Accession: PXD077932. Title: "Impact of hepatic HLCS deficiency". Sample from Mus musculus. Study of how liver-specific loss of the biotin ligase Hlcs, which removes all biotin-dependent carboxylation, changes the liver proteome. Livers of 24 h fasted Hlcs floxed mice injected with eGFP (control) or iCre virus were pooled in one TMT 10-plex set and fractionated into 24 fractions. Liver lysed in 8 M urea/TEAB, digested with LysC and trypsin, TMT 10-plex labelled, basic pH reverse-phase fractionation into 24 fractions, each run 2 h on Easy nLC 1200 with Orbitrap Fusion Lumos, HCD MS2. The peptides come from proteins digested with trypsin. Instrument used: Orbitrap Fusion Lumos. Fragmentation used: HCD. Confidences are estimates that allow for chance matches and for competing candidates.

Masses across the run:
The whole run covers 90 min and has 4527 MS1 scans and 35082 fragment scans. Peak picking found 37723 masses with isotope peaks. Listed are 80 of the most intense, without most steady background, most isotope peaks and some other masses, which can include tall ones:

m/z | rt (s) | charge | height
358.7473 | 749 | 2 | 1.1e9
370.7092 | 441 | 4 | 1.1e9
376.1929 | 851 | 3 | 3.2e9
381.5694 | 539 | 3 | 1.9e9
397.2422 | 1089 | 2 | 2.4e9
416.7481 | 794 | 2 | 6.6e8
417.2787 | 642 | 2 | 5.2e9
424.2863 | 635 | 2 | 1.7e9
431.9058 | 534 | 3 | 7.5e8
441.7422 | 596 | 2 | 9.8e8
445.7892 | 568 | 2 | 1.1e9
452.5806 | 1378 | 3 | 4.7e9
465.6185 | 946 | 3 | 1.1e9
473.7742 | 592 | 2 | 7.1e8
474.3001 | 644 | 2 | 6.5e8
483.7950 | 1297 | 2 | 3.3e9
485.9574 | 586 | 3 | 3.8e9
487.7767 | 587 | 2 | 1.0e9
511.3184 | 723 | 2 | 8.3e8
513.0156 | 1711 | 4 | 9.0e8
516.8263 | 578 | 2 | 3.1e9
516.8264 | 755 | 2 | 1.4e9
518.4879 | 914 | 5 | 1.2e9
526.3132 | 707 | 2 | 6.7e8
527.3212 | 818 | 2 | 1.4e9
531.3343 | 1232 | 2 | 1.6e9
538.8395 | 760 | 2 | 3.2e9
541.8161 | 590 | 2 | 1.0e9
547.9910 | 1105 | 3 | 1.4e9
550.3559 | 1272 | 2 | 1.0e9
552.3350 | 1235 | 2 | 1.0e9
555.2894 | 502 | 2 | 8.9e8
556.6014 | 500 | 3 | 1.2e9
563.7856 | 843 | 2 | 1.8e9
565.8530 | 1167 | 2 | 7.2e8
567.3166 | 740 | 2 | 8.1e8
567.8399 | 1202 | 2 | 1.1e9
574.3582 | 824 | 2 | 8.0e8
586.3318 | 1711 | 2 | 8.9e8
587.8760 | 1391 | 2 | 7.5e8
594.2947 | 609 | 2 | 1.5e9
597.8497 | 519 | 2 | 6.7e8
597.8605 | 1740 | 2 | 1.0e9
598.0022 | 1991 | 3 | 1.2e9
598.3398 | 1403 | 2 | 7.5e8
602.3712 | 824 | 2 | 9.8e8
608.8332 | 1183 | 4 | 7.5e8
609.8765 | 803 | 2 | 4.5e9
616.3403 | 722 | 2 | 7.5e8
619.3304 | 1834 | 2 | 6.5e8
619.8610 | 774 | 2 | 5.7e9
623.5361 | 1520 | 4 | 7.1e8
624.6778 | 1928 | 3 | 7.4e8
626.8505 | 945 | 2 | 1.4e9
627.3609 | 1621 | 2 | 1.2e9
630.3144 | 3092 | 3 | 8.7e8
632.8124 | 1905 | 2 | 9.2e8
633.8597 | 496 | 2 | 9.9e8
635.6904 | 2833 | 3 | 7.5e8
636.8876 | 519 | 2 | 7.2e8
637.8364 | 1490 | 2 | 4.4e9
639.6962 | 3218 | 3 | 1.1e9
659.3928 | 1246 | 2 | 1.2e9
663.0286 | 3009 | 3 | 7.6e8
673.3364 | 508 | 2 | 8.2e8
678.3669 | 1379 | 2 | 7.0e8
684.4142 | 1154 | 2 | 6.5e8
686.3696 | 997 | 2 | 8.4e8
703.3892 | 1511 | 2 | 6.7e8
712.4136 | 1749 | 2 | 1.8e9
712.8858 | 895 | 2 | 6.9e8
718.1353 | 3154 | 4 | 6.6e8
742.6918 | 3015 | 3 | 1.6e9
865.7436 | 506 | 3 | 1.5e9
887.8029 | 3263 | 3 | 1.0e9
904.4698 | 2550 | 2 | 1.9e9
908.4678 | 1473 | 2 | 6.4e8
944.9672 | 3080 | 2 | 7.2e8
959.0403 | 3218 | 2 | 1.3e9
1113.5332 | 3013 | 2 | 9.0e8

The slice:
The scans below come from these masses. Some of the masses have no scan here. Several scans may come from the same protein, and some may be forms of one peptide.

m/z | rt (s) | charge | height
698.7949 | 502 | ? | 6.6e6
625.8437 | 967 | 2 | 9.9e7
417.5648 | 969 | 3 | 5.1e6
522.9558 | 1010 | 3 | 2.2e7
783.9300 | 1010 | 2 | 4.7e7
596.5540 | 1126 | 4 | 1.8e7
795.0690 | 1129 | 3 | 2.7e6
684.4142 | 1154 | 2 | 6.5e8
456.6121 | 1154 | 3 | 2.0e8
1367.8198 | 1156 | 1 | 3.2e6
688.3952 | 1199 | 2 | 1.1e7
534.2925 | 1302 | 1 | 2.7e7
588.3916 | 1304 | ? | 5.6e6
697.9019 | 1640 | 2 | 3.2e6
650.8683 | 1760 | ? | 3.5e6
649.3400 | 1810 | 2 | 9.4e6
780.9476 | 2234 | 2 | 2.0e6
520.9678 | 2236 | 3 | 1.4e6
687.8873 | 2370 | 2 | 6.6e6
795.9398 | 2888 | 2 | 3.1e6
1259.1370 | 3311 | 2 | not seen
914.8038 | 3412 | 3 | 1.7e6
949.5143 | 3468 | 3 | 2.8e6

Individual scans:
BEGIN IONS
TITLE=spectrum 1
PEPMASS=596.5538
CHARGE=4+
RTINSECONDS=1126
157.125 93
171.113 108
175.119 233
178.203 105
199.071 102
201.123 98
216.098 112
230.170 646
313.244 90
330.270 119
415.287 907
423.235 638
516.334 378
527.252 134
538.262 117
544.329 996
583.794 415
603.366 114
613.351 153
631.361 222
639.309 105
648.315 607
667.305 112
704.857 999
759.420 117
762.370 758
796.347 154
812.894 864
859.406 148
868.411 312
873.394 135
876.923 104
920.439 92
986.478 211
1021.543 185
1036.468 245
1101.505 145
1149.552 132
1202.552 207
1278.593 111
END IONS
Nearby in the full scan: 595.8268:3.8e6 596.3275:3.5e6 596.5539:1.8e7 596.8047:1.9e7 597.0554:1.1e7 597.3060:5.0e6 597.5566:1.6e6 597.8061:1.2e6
Top candidate: K(+229.16)GESQTDIEITREEDFTR 99%
What each peak is: 175.119 is y1; 423.235 is y3; 538.262 is y4; 667.305 is y5; 796.347 is y6; 527.252 is y8^2; 583.794 is y9^2; 648.315 is y10^2; 704.857 is y11^2; 762.370 is y12^2; 812.894 is y13^2; 876.923 is y14^2; 920.439 is y15^2; 415.287 is b2; 544.329 is b3; 631.361 is b4; 759.420 is b5; 1036.468 is y8-NH3; 1149.552 is y9-NH3; 1278.593 is y10-NH3; 639.309 is y10-H2O^2; 868.411 is y14-NH3^2; 613.351 is b4-H2O; 330.270 is a1; 516.334 is a3; 603.366 is a4; 216.098 is int SQ; 230.170 is tag ion

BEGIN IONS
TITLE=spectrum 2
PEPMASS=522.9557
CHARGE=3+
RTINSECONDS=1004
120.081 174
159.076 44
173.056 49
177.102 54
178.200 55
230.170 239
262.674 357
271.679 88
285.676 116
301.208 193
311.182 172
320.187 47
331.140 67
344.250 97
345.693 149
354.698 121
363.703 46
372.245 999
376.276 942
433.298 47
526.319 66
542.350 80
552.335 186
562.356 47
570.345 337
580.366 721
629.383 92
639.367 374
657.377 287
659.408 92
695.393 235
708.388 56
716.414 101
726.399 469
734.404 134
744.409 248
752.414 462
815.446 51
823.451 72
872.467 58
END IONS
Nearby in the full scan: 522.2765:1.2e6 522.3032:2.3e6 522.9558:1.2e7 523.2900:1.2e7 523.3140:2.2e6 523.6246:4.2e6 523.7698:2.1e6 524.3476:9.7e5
Top candidate: (+229.16)-AAPTSSAGDGFK(+229.16) 99%
What each peak is: 376.276 is y1; 580.366 is y3; 695.393 is y4; 752.414 is y5; 823.451 is y6; 301.208 is b1; 372.245 is b2; 570.345 is b4; 657.377 is b5; 744.409 is b6; 815.446 is b7; 872.467 is b8; 562.356 is y3-H2O; 734.404 is y5-H2O; 552.335 is b4-H2O; 639.367 is b5-H2O; 726.399 is b6-H2O; 344.250 is a2; 542.350 is a4; 629.383 is a5; 716.414 is a6; 159.076 is int SA; 173.056 is int GD; 120.081 is imm. F; 230.170 is tag ion

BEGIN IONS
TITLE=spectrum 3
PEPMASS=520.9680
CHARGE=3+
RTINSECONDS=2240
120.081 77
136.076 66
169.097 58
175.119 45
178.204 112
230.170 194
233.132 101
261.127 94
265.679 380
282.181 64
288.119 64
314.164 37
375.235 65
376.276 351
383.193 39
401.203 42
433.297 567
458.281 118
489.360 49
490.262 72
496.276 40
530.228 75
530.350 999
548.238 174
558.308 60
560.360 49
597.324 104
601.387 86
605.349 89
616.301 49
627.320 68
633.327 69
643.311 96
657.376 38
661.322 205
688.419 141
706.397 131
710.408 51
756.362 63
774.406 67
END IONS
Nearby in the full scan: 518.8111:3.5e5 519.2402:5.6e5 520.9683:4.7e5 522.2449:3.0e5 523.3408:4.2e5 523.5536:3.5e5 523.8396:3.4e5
Top candidate: M(+15.99)LSEALLVSAPGK(+229.16) 99%
What each peak is: 376.276 is y1; 433.297 is y2; 530.350 is y3; 265.679 is y3^2; 601.387 is y4; 688.419 is y5; 261.127 is b2; 548.238 is b5; 661.322 is b6; 774.406 is b7; 530.228 is b5-H2O; 597.324 is b6-CH4SO; 643.311 is b6-H2O; 710.408 is b7-CH4SO; 233.132 is a2; 633.327 is a6; 169.097 is int AP; 288.119 is int SEA; 401.203 is int LSEA; 230.170 is tag ion

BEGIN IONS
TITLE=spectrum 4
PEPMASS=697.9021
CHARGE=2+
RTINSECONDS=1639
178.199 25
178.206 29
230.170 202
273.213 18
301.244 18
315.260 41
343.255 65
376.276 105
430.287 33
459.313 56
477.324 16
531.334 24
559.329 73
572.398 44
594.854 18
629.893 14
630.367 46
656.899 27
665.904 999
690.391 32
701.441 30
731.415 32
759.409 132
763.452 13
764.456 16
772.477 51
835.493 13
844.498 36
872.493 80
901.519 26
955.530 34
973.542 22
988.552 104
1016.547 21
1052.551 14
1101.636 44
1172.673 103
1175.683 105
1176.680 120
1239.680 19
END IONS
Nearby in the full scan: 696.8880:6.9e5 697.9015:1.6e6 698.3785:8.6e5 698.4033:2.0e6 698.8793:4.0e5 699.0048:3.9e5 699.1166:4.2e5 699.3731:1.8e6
Top candidate: (+229.16)-LSEAELM(+15.99)K(+229.16) 99%
What each peak is: 376.276 is y1; 1052.551 is y7; 343.255 is b1; 430.287 is b2; 559.329 is b3; 630.367 is b4; 759.409 is b5; 872.493 is b6; 459.313 is y2-CH4SO; 572.398 is y3-CH4SO; 701.441 is y4-CH4SO; 772.477 is y5-CH4SO; 901.519 is y6-CH4SO; 988.552 is y7-CH4SO; 955.530 is b7-CH4SO; 315.260 is a1; 531.334 is a3; 731.415 is a5; 844.498 is a6; 665.904 is parent-CH4SO^2; 230.170 is tag ion

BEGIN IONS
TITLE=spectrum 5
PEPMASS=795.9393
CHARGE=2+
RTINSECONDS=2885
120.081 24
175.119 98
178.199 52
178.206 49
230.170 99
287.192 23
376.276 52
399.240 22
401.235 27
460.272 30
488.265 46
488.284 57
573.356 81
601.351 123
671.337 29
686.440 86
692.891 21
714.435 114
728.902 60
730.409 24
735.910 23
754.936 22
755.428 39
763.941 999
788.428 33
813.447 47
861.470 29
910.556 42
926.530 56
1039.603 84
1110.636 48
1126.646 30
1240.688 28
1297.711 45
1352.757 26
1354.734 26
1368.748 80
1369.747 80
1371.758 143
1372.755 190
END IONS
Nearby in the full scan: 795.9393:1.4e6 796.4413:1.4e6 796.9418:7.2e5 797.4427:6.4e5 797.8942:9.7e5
Top candidate: (+229.16)-GNSIIM(+15.99)LEALER 99%
What each peak is: 175.119 is y1; 488.284 is y4; 730.409 is y6; 287.192 is b1; 401.235 is b2; 488.265 is b3; 601.351 is b4; 714.435 is b5; 861.470 is b6; 813.447 is y7-CH4SO; 926.530 is y8-CH4SO; 1126.646 is y10-CH4SO; 1240.688 is y11-CH4SO; 910.556 is b7-CH4SO; 1039.603 is b8-CH4SO; 1110.636 is b9-CH4SO; 1352.757 is b11-CH4SO; 460.272 is a3; 573.356 is a4; 686.440 is a5; 763.941 is parent-CH4SO^2; 230.170 is tag ion

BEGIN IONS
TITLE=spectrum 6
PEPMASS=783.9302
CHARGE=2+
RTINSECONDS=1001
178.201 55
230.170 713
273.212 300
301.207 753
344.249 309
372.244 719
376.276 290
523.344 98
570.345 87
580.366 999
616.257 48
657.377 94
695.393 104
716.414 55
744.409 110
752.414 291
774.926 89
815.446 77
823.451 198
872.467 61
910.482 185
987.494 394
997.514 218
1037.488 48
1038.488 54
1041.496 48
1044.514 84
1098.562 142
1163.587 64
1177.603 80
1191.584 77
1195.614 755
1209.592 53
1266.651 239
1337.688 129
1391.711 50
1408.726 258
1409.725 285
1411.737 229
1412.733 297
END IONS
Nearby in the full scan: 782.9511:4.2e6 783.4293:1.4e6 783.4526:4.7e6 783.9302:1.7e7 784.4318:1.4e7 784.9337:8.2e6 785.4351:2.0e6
Same neutral mass as scan 2, at another charge and at about the same time. Recurring here: scan 2's b6, b7, b8, y1, y3, y4, y5 and y6.
Top candidate: (+229.16)-AAPTSSAGDGFK(+229.16) 99%
What each peak is: 376.276 is y1; 523.344 is y2; 580.366 is y3; 695.393 is y4; 752.414 is y5; 823.451 is y6; 910.482 is y7; 997.514 is y8; 1098.562 is y9; 1195.614 is y10; 1266.651 is y11; 301.207 is b1; 372.244 is b2; 570.345 is b4; 657.377 is b5; 744.409 is b6; 815.446 is b7; 872.467 is b8; 987.494 is b9; 1044.514 is b10; 1191.584 is b11; 1177.603 is y10-H2O; 273.212 is a1; 344.249 is a2; 716.414 is a6; 1163.587 is a11; 774.926 is parent-H2O^2; 230.170 is tag ion

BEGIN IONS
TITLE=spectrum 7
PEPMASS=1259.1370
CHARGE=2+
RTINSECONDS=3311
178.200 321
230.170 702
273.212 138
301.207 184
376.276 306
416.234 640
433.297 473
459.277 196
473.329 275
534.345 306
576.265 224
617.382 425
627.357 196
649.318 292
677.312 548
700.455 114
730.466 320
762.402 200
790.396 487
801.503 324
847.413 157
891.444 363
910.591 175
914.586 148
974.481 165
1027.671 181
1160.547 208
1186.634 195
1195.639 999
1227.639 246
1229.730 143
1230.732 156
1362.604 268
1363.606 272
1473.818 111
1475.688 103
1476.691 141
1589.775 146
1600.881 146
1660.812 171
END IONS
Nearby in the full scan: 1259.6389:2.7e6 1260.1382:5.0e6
Top candidate: (+229.16)-ADC(+57.02)TITM(+15.99)ADSDLLALM(+15.99)TGK(+229.16) 99%
What each peak is: 376.276 is y1; 433.297 is y2; 534.345 is y3; 301.207 is b1; 416.234 is b2; 576.265 is b3; 677.312 is b4; 790.396 is b5; 891.444 is b6; 617.382 is y4-CH4SO; 730.466 is y5-CH4SO; 801.503 is y6-CH4SO; 914.586 is y7-CH4SO; 1027.671 is y8-CH4SO; 1229.730 is y10-CH4SO; 974.481 is b7-CH4SO; 1160.547 is b9-CH4SO; 1362.604 is b11-CH4SO; 1475.688 is b12-CH4SO; 273.212 is a1; 649.318 is a4; 762.402 is a5; 230.170 is tag ion; 1230.732 is y10-CH4SO+i; 1363.606 is b11-CH4SO+i; 1476.691 is b12-CH4SO+i

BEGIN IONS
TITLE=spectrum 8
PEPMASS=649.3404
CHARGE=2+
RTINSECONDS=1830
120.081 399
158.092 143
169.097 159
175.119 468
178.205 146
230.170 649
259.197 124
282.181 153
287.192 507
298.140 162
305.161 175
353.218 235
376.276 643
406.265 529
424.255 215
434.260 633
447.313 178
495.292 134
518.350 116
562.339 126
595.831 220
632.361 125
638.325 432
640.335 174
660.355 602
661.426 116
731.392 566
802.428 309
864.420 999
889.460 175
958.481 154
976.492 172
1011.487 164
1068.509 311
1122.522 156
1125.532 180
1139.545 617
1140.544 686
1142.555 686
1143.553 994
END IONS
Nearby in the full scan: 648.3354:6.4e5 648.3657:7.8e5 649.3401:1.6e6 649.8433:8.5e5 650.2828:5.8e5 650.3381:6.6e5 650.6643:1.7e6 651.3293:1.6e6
Top candidate: (+229.16)-GFPEAASSFR 99%
What each peak is: 175.119 is y1; 638.325 is y6; 864.420 is y8; 1011.487 is y9; 287.192 is b1; 434.260 is b2; 660.355 is b4; 731.392 is b5; 802.428 is b6; 889.460 is b7; 976.492 is b8; 158.092 is y1-NH3; 305.161 is y2-NH3; 958.481 is b8-H2O; 259.197 is a1; 406.265 is a2; 632.361 is a4; 640.335 is parent-H2O^2; 298.140 is int PEA; 120.081 is imm. F; 230.170 is tag ion

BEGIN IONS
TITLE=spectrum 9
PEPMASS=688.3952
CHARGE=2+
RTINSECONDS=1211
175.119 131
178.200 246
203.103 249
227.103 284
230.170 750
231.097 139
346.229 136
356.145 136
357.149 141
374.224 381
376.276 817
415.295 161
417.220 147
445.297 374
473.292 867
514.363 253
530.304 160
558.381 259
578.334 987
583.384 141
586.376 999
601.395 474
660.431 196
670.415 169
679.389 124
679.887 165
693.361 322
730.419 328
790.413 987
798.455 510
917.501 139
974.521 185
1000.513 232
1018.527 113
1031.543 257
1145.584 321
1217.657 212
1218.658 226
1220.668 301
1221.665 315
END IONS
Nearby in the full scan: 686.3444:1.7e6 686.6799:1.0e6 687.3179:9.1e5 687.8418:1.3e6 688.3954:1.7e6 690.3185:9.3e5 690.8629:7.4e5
Top candidate: (+229.16)-GSVLPN(+0.98)SDK(+229.16) 99%
What each peak is: 376.276 is y1; 578.334 is y3; 693.361 is y4; 790.413 is y5; 374.224 is b2; 473.292 is b3; 586.376 is b4; 798.455 is b6; 1000.513 is b8; 346.229 is a2; 445.297 is a3; 558.381 is a4; 679.389 is parent-H2O^2; 679.887 is parent-NH3^2; 230.170 is tag ion

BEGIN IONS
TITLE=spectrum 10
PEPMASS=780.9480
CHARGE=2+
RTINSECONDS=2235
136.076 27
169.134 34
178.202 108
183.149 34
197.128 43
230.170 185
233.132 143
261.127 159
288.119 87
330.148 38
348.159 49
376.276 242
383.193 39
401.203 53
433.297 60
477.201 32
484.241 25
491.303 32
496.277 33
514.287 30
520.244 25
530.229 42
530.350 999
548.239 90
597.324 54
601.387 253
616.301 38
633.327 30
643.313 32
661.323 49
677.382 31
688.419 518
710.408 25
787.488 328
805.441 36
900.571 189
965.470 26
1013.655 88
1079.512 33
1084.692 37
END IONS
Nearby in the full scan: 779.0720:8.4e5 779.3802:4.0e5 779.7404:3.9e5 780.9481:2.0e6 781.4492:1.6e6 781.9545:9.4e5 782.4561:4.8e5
The same neutral mass as scan 3, in a different charge state and at about the same time. Shared peaks include that scan's b2, b5, b6, y1, y2, y3, y4 and y5.
Top candidate: M(+15.99)LSEALLVSAPGK(+229.16) 99%
What each peak is: 376.276 is y1; 433.297 is y2; 530.350 is y3; 601.387 is y4; 688.419 is y5; 787.488 is y6; 900.571 is y7; 1013.655 is y8; 1084.692 is y9; 261.127 is b2; 348.159 is b3; 477.201 is b4; 548.239 is b5; 661.323 is b6; 197.128 is b2-CH4SO; 330.148 is b3-H2O; 484.241 is b5-CH4SO; 530.229 is b5-H2O; 597.324 is b6-CH4SO; 643.313 is b6-H2O; 710.408 is b7-CH4SO; 233.132 is a2; 520.244 is a5; 633.327 is a6; 288.119 is int SEA; 401.203 is int LSEA; 230.170 is tag ion

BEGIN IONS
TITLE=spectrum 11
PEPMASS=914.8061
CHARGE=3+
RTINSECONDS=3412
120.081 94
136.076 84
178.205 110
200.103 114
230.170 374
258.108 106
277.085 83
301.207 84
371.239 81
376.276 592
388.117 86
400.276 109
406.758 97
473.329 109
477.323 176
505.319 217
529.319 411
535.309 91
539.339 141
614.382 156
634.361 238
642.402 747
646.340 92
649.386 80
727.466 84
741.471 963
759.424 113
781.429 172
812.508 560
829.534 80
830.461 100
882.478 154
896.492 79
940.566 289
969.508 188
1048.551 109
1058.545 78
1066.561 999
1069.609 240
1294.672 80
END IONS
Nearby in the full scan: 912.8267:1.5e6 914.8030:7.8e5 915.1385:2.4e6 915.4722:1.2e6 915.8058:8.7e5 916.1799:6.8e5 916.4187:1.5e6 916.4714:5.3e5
Top candidate: (+229.16)-AVEIVAQEM(+15.99)MTDLPSTFEEK(+229.16) 60%; alternatively (+229.16)-AVEIVAQEMM(+15.99)TDLPSTFEEK(+229.16) 35%
These differ only in where the modification sits.
What each peak is, taking the likeliest candidate: 376.276 is y1; 505.319 is y2; 634.361 is y3; 781.429 is y4; 882.478 is y5; 969.508 is y6; 1066.561 is y7; 1294.672 is y9; 301.207 is b1; 400.276 is b2; 529.319 is b3; 642.402 is b4; 741.471 is b5; 812.508 is b6; 940.566 is b7; 1069.609 is b8; 1048.551 is y7-H2O; 200.103 is int AQ; 258.108 is int QE; 277.085 is int EM(+15.99); 120.081 is imm. F; 230.170 is tag ion

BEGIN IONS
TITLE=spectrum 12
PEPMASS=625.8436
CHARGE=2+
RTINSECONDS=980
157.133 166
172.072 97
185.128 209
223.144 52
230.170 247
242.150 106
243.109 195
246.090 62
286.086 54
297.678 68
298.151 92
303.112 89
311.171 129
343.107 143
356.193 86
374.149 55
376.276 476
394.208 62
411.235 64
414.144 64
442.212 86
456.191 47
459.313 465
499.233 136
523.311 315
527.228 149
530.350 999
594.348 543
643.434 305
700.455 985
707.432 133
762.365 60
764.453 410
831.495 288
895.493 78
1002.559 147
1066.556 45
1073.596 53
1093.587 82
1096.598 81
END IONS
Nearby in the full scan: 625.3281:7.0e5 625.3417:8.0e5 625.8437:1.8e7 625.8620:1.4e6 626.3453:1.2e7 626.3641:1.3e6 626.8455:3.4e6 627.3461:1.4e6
Top candidate: IAGNMGLAM(+15.99)K(+229.16) 99%
What each peak is: 376.276 is y1; 523.311 is y2; 594.348 is y3; 707.432 is y4; 764.453 is y5; 895.493 is y6; 1066.556 is y8; 185.128 is b2; 242.150 is b3; 356.193 is b4; 459.313 is y2-CH4SO; 530.350 is y3-CH4SO; 643.434 is y4-CH4SO; 700.455 is y5-CH4SO; 831.495 is y6-CH4SO; 1002.559 is y8-CH4SO; 1073.596 is y9-CH4SO; 527.228 is b6-NH3; 157.133 is a2; 243.109 is int AGN; 303.112 is int GNM; 374.149 is int AGNM; 230.170 is tag ion

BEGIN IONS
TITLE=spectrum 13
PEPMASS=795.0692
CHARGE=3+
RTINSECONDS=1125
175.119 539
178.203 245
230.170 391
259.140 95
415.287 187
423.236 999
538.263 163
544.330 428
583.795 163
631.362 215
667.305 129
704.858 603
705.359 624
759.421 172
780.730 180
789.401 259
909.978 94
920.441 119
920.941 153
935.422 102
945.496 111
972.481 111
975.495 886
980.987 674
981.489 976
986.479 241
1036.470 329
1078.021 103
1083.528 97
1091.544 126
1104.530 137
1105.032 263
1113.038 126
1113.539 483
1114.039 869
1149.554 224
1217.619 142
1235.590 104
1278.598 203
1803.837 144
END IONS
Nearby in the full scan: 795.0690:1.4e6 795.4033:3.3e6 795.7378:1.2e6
Same neutral mass as scan 1, at another charge and at about the same time. A modification may sit on another residue here, which would move the fragments between the two sites. The peaks in common include scan 1's b5, y1, y3, y4, y5, y9^2, y11^2 and y15^2.
Top candidate: (+229.16)-KGESQTDIEITREEDFTR 80%; alternatively K(+229.16)GESQTDIEITREEDFTR 20%
These differ only in where the modification sits.
What each peak is, taking the likeliest candidate: 175.119 is y1; 423.236 is y3; 538.263 is y4; 667.305 is y5; 583.795 is y9^2; 704.858 is y11^2; 920.441 is y15^2; 415.287 is b2; 544.330 is b3; 631.362 is b4; 759.421 is b5; 975.495 is b7; 1217.619 is b9; 980.987 is b15^2; 259.140 is y2-NH3; 935.422 is y7-NH3; 1036.470 is y8-NH3; 1149.554 is y9-NH3; 1278.598 is y10-NH3; 972.481 is b15-NH3^2; 789.401 is parent-NH3^3; 230.170 is tag ion; 705.359 is y11^2+i; 920.941 is y15^2+i; 981.489 is b15^2+i

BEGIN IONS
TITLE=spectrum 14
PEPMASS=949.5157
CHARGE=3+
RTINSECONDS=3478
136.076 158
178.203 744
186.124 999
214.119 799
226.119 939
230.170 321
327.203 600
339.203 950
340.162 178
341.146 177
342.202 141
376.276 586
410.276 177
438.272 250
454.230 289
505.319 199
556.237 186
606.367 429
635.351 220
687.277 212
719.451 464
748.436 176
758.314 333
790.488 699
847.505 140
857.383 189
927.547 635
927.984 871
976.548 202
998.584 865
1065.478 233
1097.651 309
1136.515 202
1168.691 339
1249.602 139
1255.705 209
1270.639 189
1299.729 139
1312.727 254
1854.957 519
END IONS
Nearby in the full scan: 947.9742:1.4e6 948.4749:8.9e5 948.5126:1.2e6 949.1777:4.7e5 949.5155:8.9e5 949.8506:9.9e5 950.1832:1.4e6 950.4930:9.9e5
Top candidate: NVLLDPQLVPGGGASEMAVAHALTEK(+229.16) 99%
What each peak is: 376.276 is y1; 505.319 is y2; 606.367 is y3; 719.451 is y4; 790.488 is y5; 927.547 is y6; 998.584 is y7; 1097.651 is y8; 1168.691 is y9; 1299.729 is y10; 1854.957 is y17; 927.984 is y17^2; 214.119 is b2; 327.203 is b3; 186.124 is a2; 226.119 is int PQ; 339.203 is int PQL; 340.162 is int PGGGA; 341.146 is int DPQ; 342.202 is int LLD; 438.272 is int PQLV; 454.230 is int LDPQ; 230.170 is tag ion

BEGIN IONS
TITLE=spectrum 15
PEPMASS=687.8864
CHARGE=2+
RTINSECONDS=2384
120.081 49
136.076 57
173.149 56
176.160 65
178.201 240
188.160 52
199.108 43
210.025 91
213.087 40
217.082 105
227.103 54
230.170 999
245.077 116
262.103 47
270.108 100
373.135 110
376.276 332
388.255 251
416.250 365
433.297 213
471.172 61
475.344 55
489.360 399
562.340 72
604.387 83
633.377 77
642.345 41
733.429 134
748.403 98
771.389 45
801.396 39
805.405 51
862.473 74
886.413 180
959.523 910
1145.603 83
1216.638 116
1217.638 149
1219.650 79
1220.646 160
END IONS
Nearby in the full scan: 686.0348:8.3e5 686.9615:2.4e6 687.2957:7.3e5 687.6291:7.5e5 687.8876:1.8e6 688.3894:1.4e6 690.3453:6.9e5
Top candidate: (+229.16)-WPEEDLK(+229.16) 99%
What each peak is: 376.276 is y1; 489.360 is y2; 604.387 is y3; 733.429 is y4; 862.473 is y5; 959.523 is y6; 416.250 is b1; 642.345 is b3; 771.389 is b4; 886.413 is b5; 388.255 is a1; 199.108 is int PE-CO; 217.082 is int ED-CO; 227.103 is int PE; 245.077 is int ED; 471.172 is int PEED; 230.170 is tag ion

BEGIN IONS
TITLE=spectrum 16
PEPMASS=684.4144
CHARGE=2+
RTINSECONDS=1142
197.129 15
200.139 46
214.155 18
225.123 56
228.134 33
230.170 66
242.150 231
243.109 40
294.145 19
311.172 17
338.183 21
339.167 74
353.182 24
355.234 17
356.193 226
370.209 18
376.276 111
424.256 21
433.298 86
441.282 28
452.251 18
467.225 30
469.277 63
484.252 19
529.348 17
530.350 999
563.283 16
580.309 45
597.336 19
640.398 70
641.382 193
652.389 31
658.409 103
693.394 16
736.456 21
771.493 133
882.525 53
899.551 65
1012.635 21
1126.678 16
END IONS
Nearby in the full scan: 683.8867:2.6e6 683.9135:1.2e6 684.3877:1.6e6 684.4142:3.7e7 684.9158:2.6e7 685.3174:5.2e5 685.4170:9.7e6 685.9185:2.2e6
Top candidate: LQNLQLQPGK(+229.16) 99%
What each peak is: 376.276 is y1; 433.298 is y2; 530.350 is y3; 658.409 is y4; 771.493 is y5; 899.551 is y6; 1012.635 is y7; 1126.678 is y8; 242.150 is b2; 356.193 is b3; 469.277 is b4; 597.336 is b5; 640.398 is y4-H2O; 641.382 is y4-NH3; 882.525 is y6-NH3; 225.123 is b2-NH3; 338.183 is b3-H2O; 339.167 is b3-NH3; 452.251 is b4-NH3; 580.309 is b5-NH3; 693.394 is b6-NH3; 214.155 is a2; 441.282 is a4; 200.139 is int NL-CO; 228.134 is int NL; 243.109 is int QN; 355.234 is int LQL; 370.209 is int QLQ; 484.252 is int QNLQ; 230.170 is tag ion

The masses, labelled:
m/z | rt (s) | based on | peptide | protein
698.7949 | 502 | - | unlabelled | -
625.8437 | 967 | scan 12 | IAGNMGLAM(+15.99)K(+229.16) | Scp2
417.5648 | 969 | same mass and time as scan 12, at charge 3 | IAGNMGLAM(+15.99)K(+229.16) | Scp2
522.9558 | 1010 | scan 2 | (+229.16)-AAPTSSAGDGFK(+229.16) | Scp2
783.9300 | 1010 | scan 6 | (+229.16)-AAPTSSAGDGFK(+229.16) | Scp2
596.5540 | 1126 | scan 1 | K(+229.16)GESQTDIEITREEDFTR | Cct3
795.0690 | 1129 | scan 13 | (+229.16)-KGESQTDIEITREEDFTR (site uncertain) | Cct3
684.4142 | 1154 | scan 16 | LQNLQLQPGK(+229.16) | Scp2
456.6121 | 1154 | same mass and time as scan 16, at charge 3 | LQNLQLQPGK(+229.16) | Scp2
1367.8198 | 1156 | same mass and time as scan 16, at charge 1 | LQNLQLQPGK(+229.16) | Scp2
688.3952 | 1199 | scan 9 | (+229.16)-GSVLPN(+0.98)SDK(+229.16) | Scp2
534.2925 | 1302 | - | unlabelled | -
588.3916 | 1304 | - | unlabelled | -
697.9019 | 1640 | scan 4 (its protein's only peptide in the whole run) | (+229.16)-LSEAELM(+15.99)K(+229.16) | Optn (rests on one peptide)
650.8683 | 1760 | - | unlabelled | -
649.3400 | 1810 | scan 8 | (+229.16)-GFPEAASSFR | Scp2
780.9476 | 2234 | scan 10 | M(+15.99)LSEALLVSAPGK(+229.16) | Mvk
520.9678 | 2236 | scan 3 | M(+15.99)LSEALLVSAPGK(+229.16) | Mvk
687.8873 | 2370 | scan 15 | (+229.16)-WPEEDLK(+229.16) | Mvk
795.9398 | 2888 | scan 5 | (+229.16)-GNSIIM(+15.99)LEALER | Snrpg
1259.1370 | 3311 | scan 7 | (+229.16)-ADC(+57.02)TITM(+15.99)ADSDLLALM(+15.99)TGK(+229.16) | Scp2
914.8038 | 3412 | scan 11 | (+229.16)-AVEIVAQEM(+15.99)MTDLPSTFEEK(+229.16) (site uncertain) | Scp2
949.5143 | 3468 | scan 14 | NVLLDPQLVPGGGASEMAVAHALTEK(+229.16) | Cct3

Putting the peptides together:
- Scans 1, 13 and 14: 2 peptides of T-complex protein 1 subunit gamma (Cct3, P80318). These scans cover residues 249-266 and 400-425 of its 545 residues.
- Scans 2, 6, 7, 8, 9, 11, 12 and 16: 7 peptides of Sterol carrier protein 2 (Scp2, P32020). These scans cover residues 251-270, 406-415, 421-432, 483-491, 493-511 and 525-544 of its 547 residues.
- Scans 3, 10 and 15: 2 peptides of Mevalonate kinase (Mvk, Q9R008). These scans cover residues 1-13 and 177-183 of its 395 residues.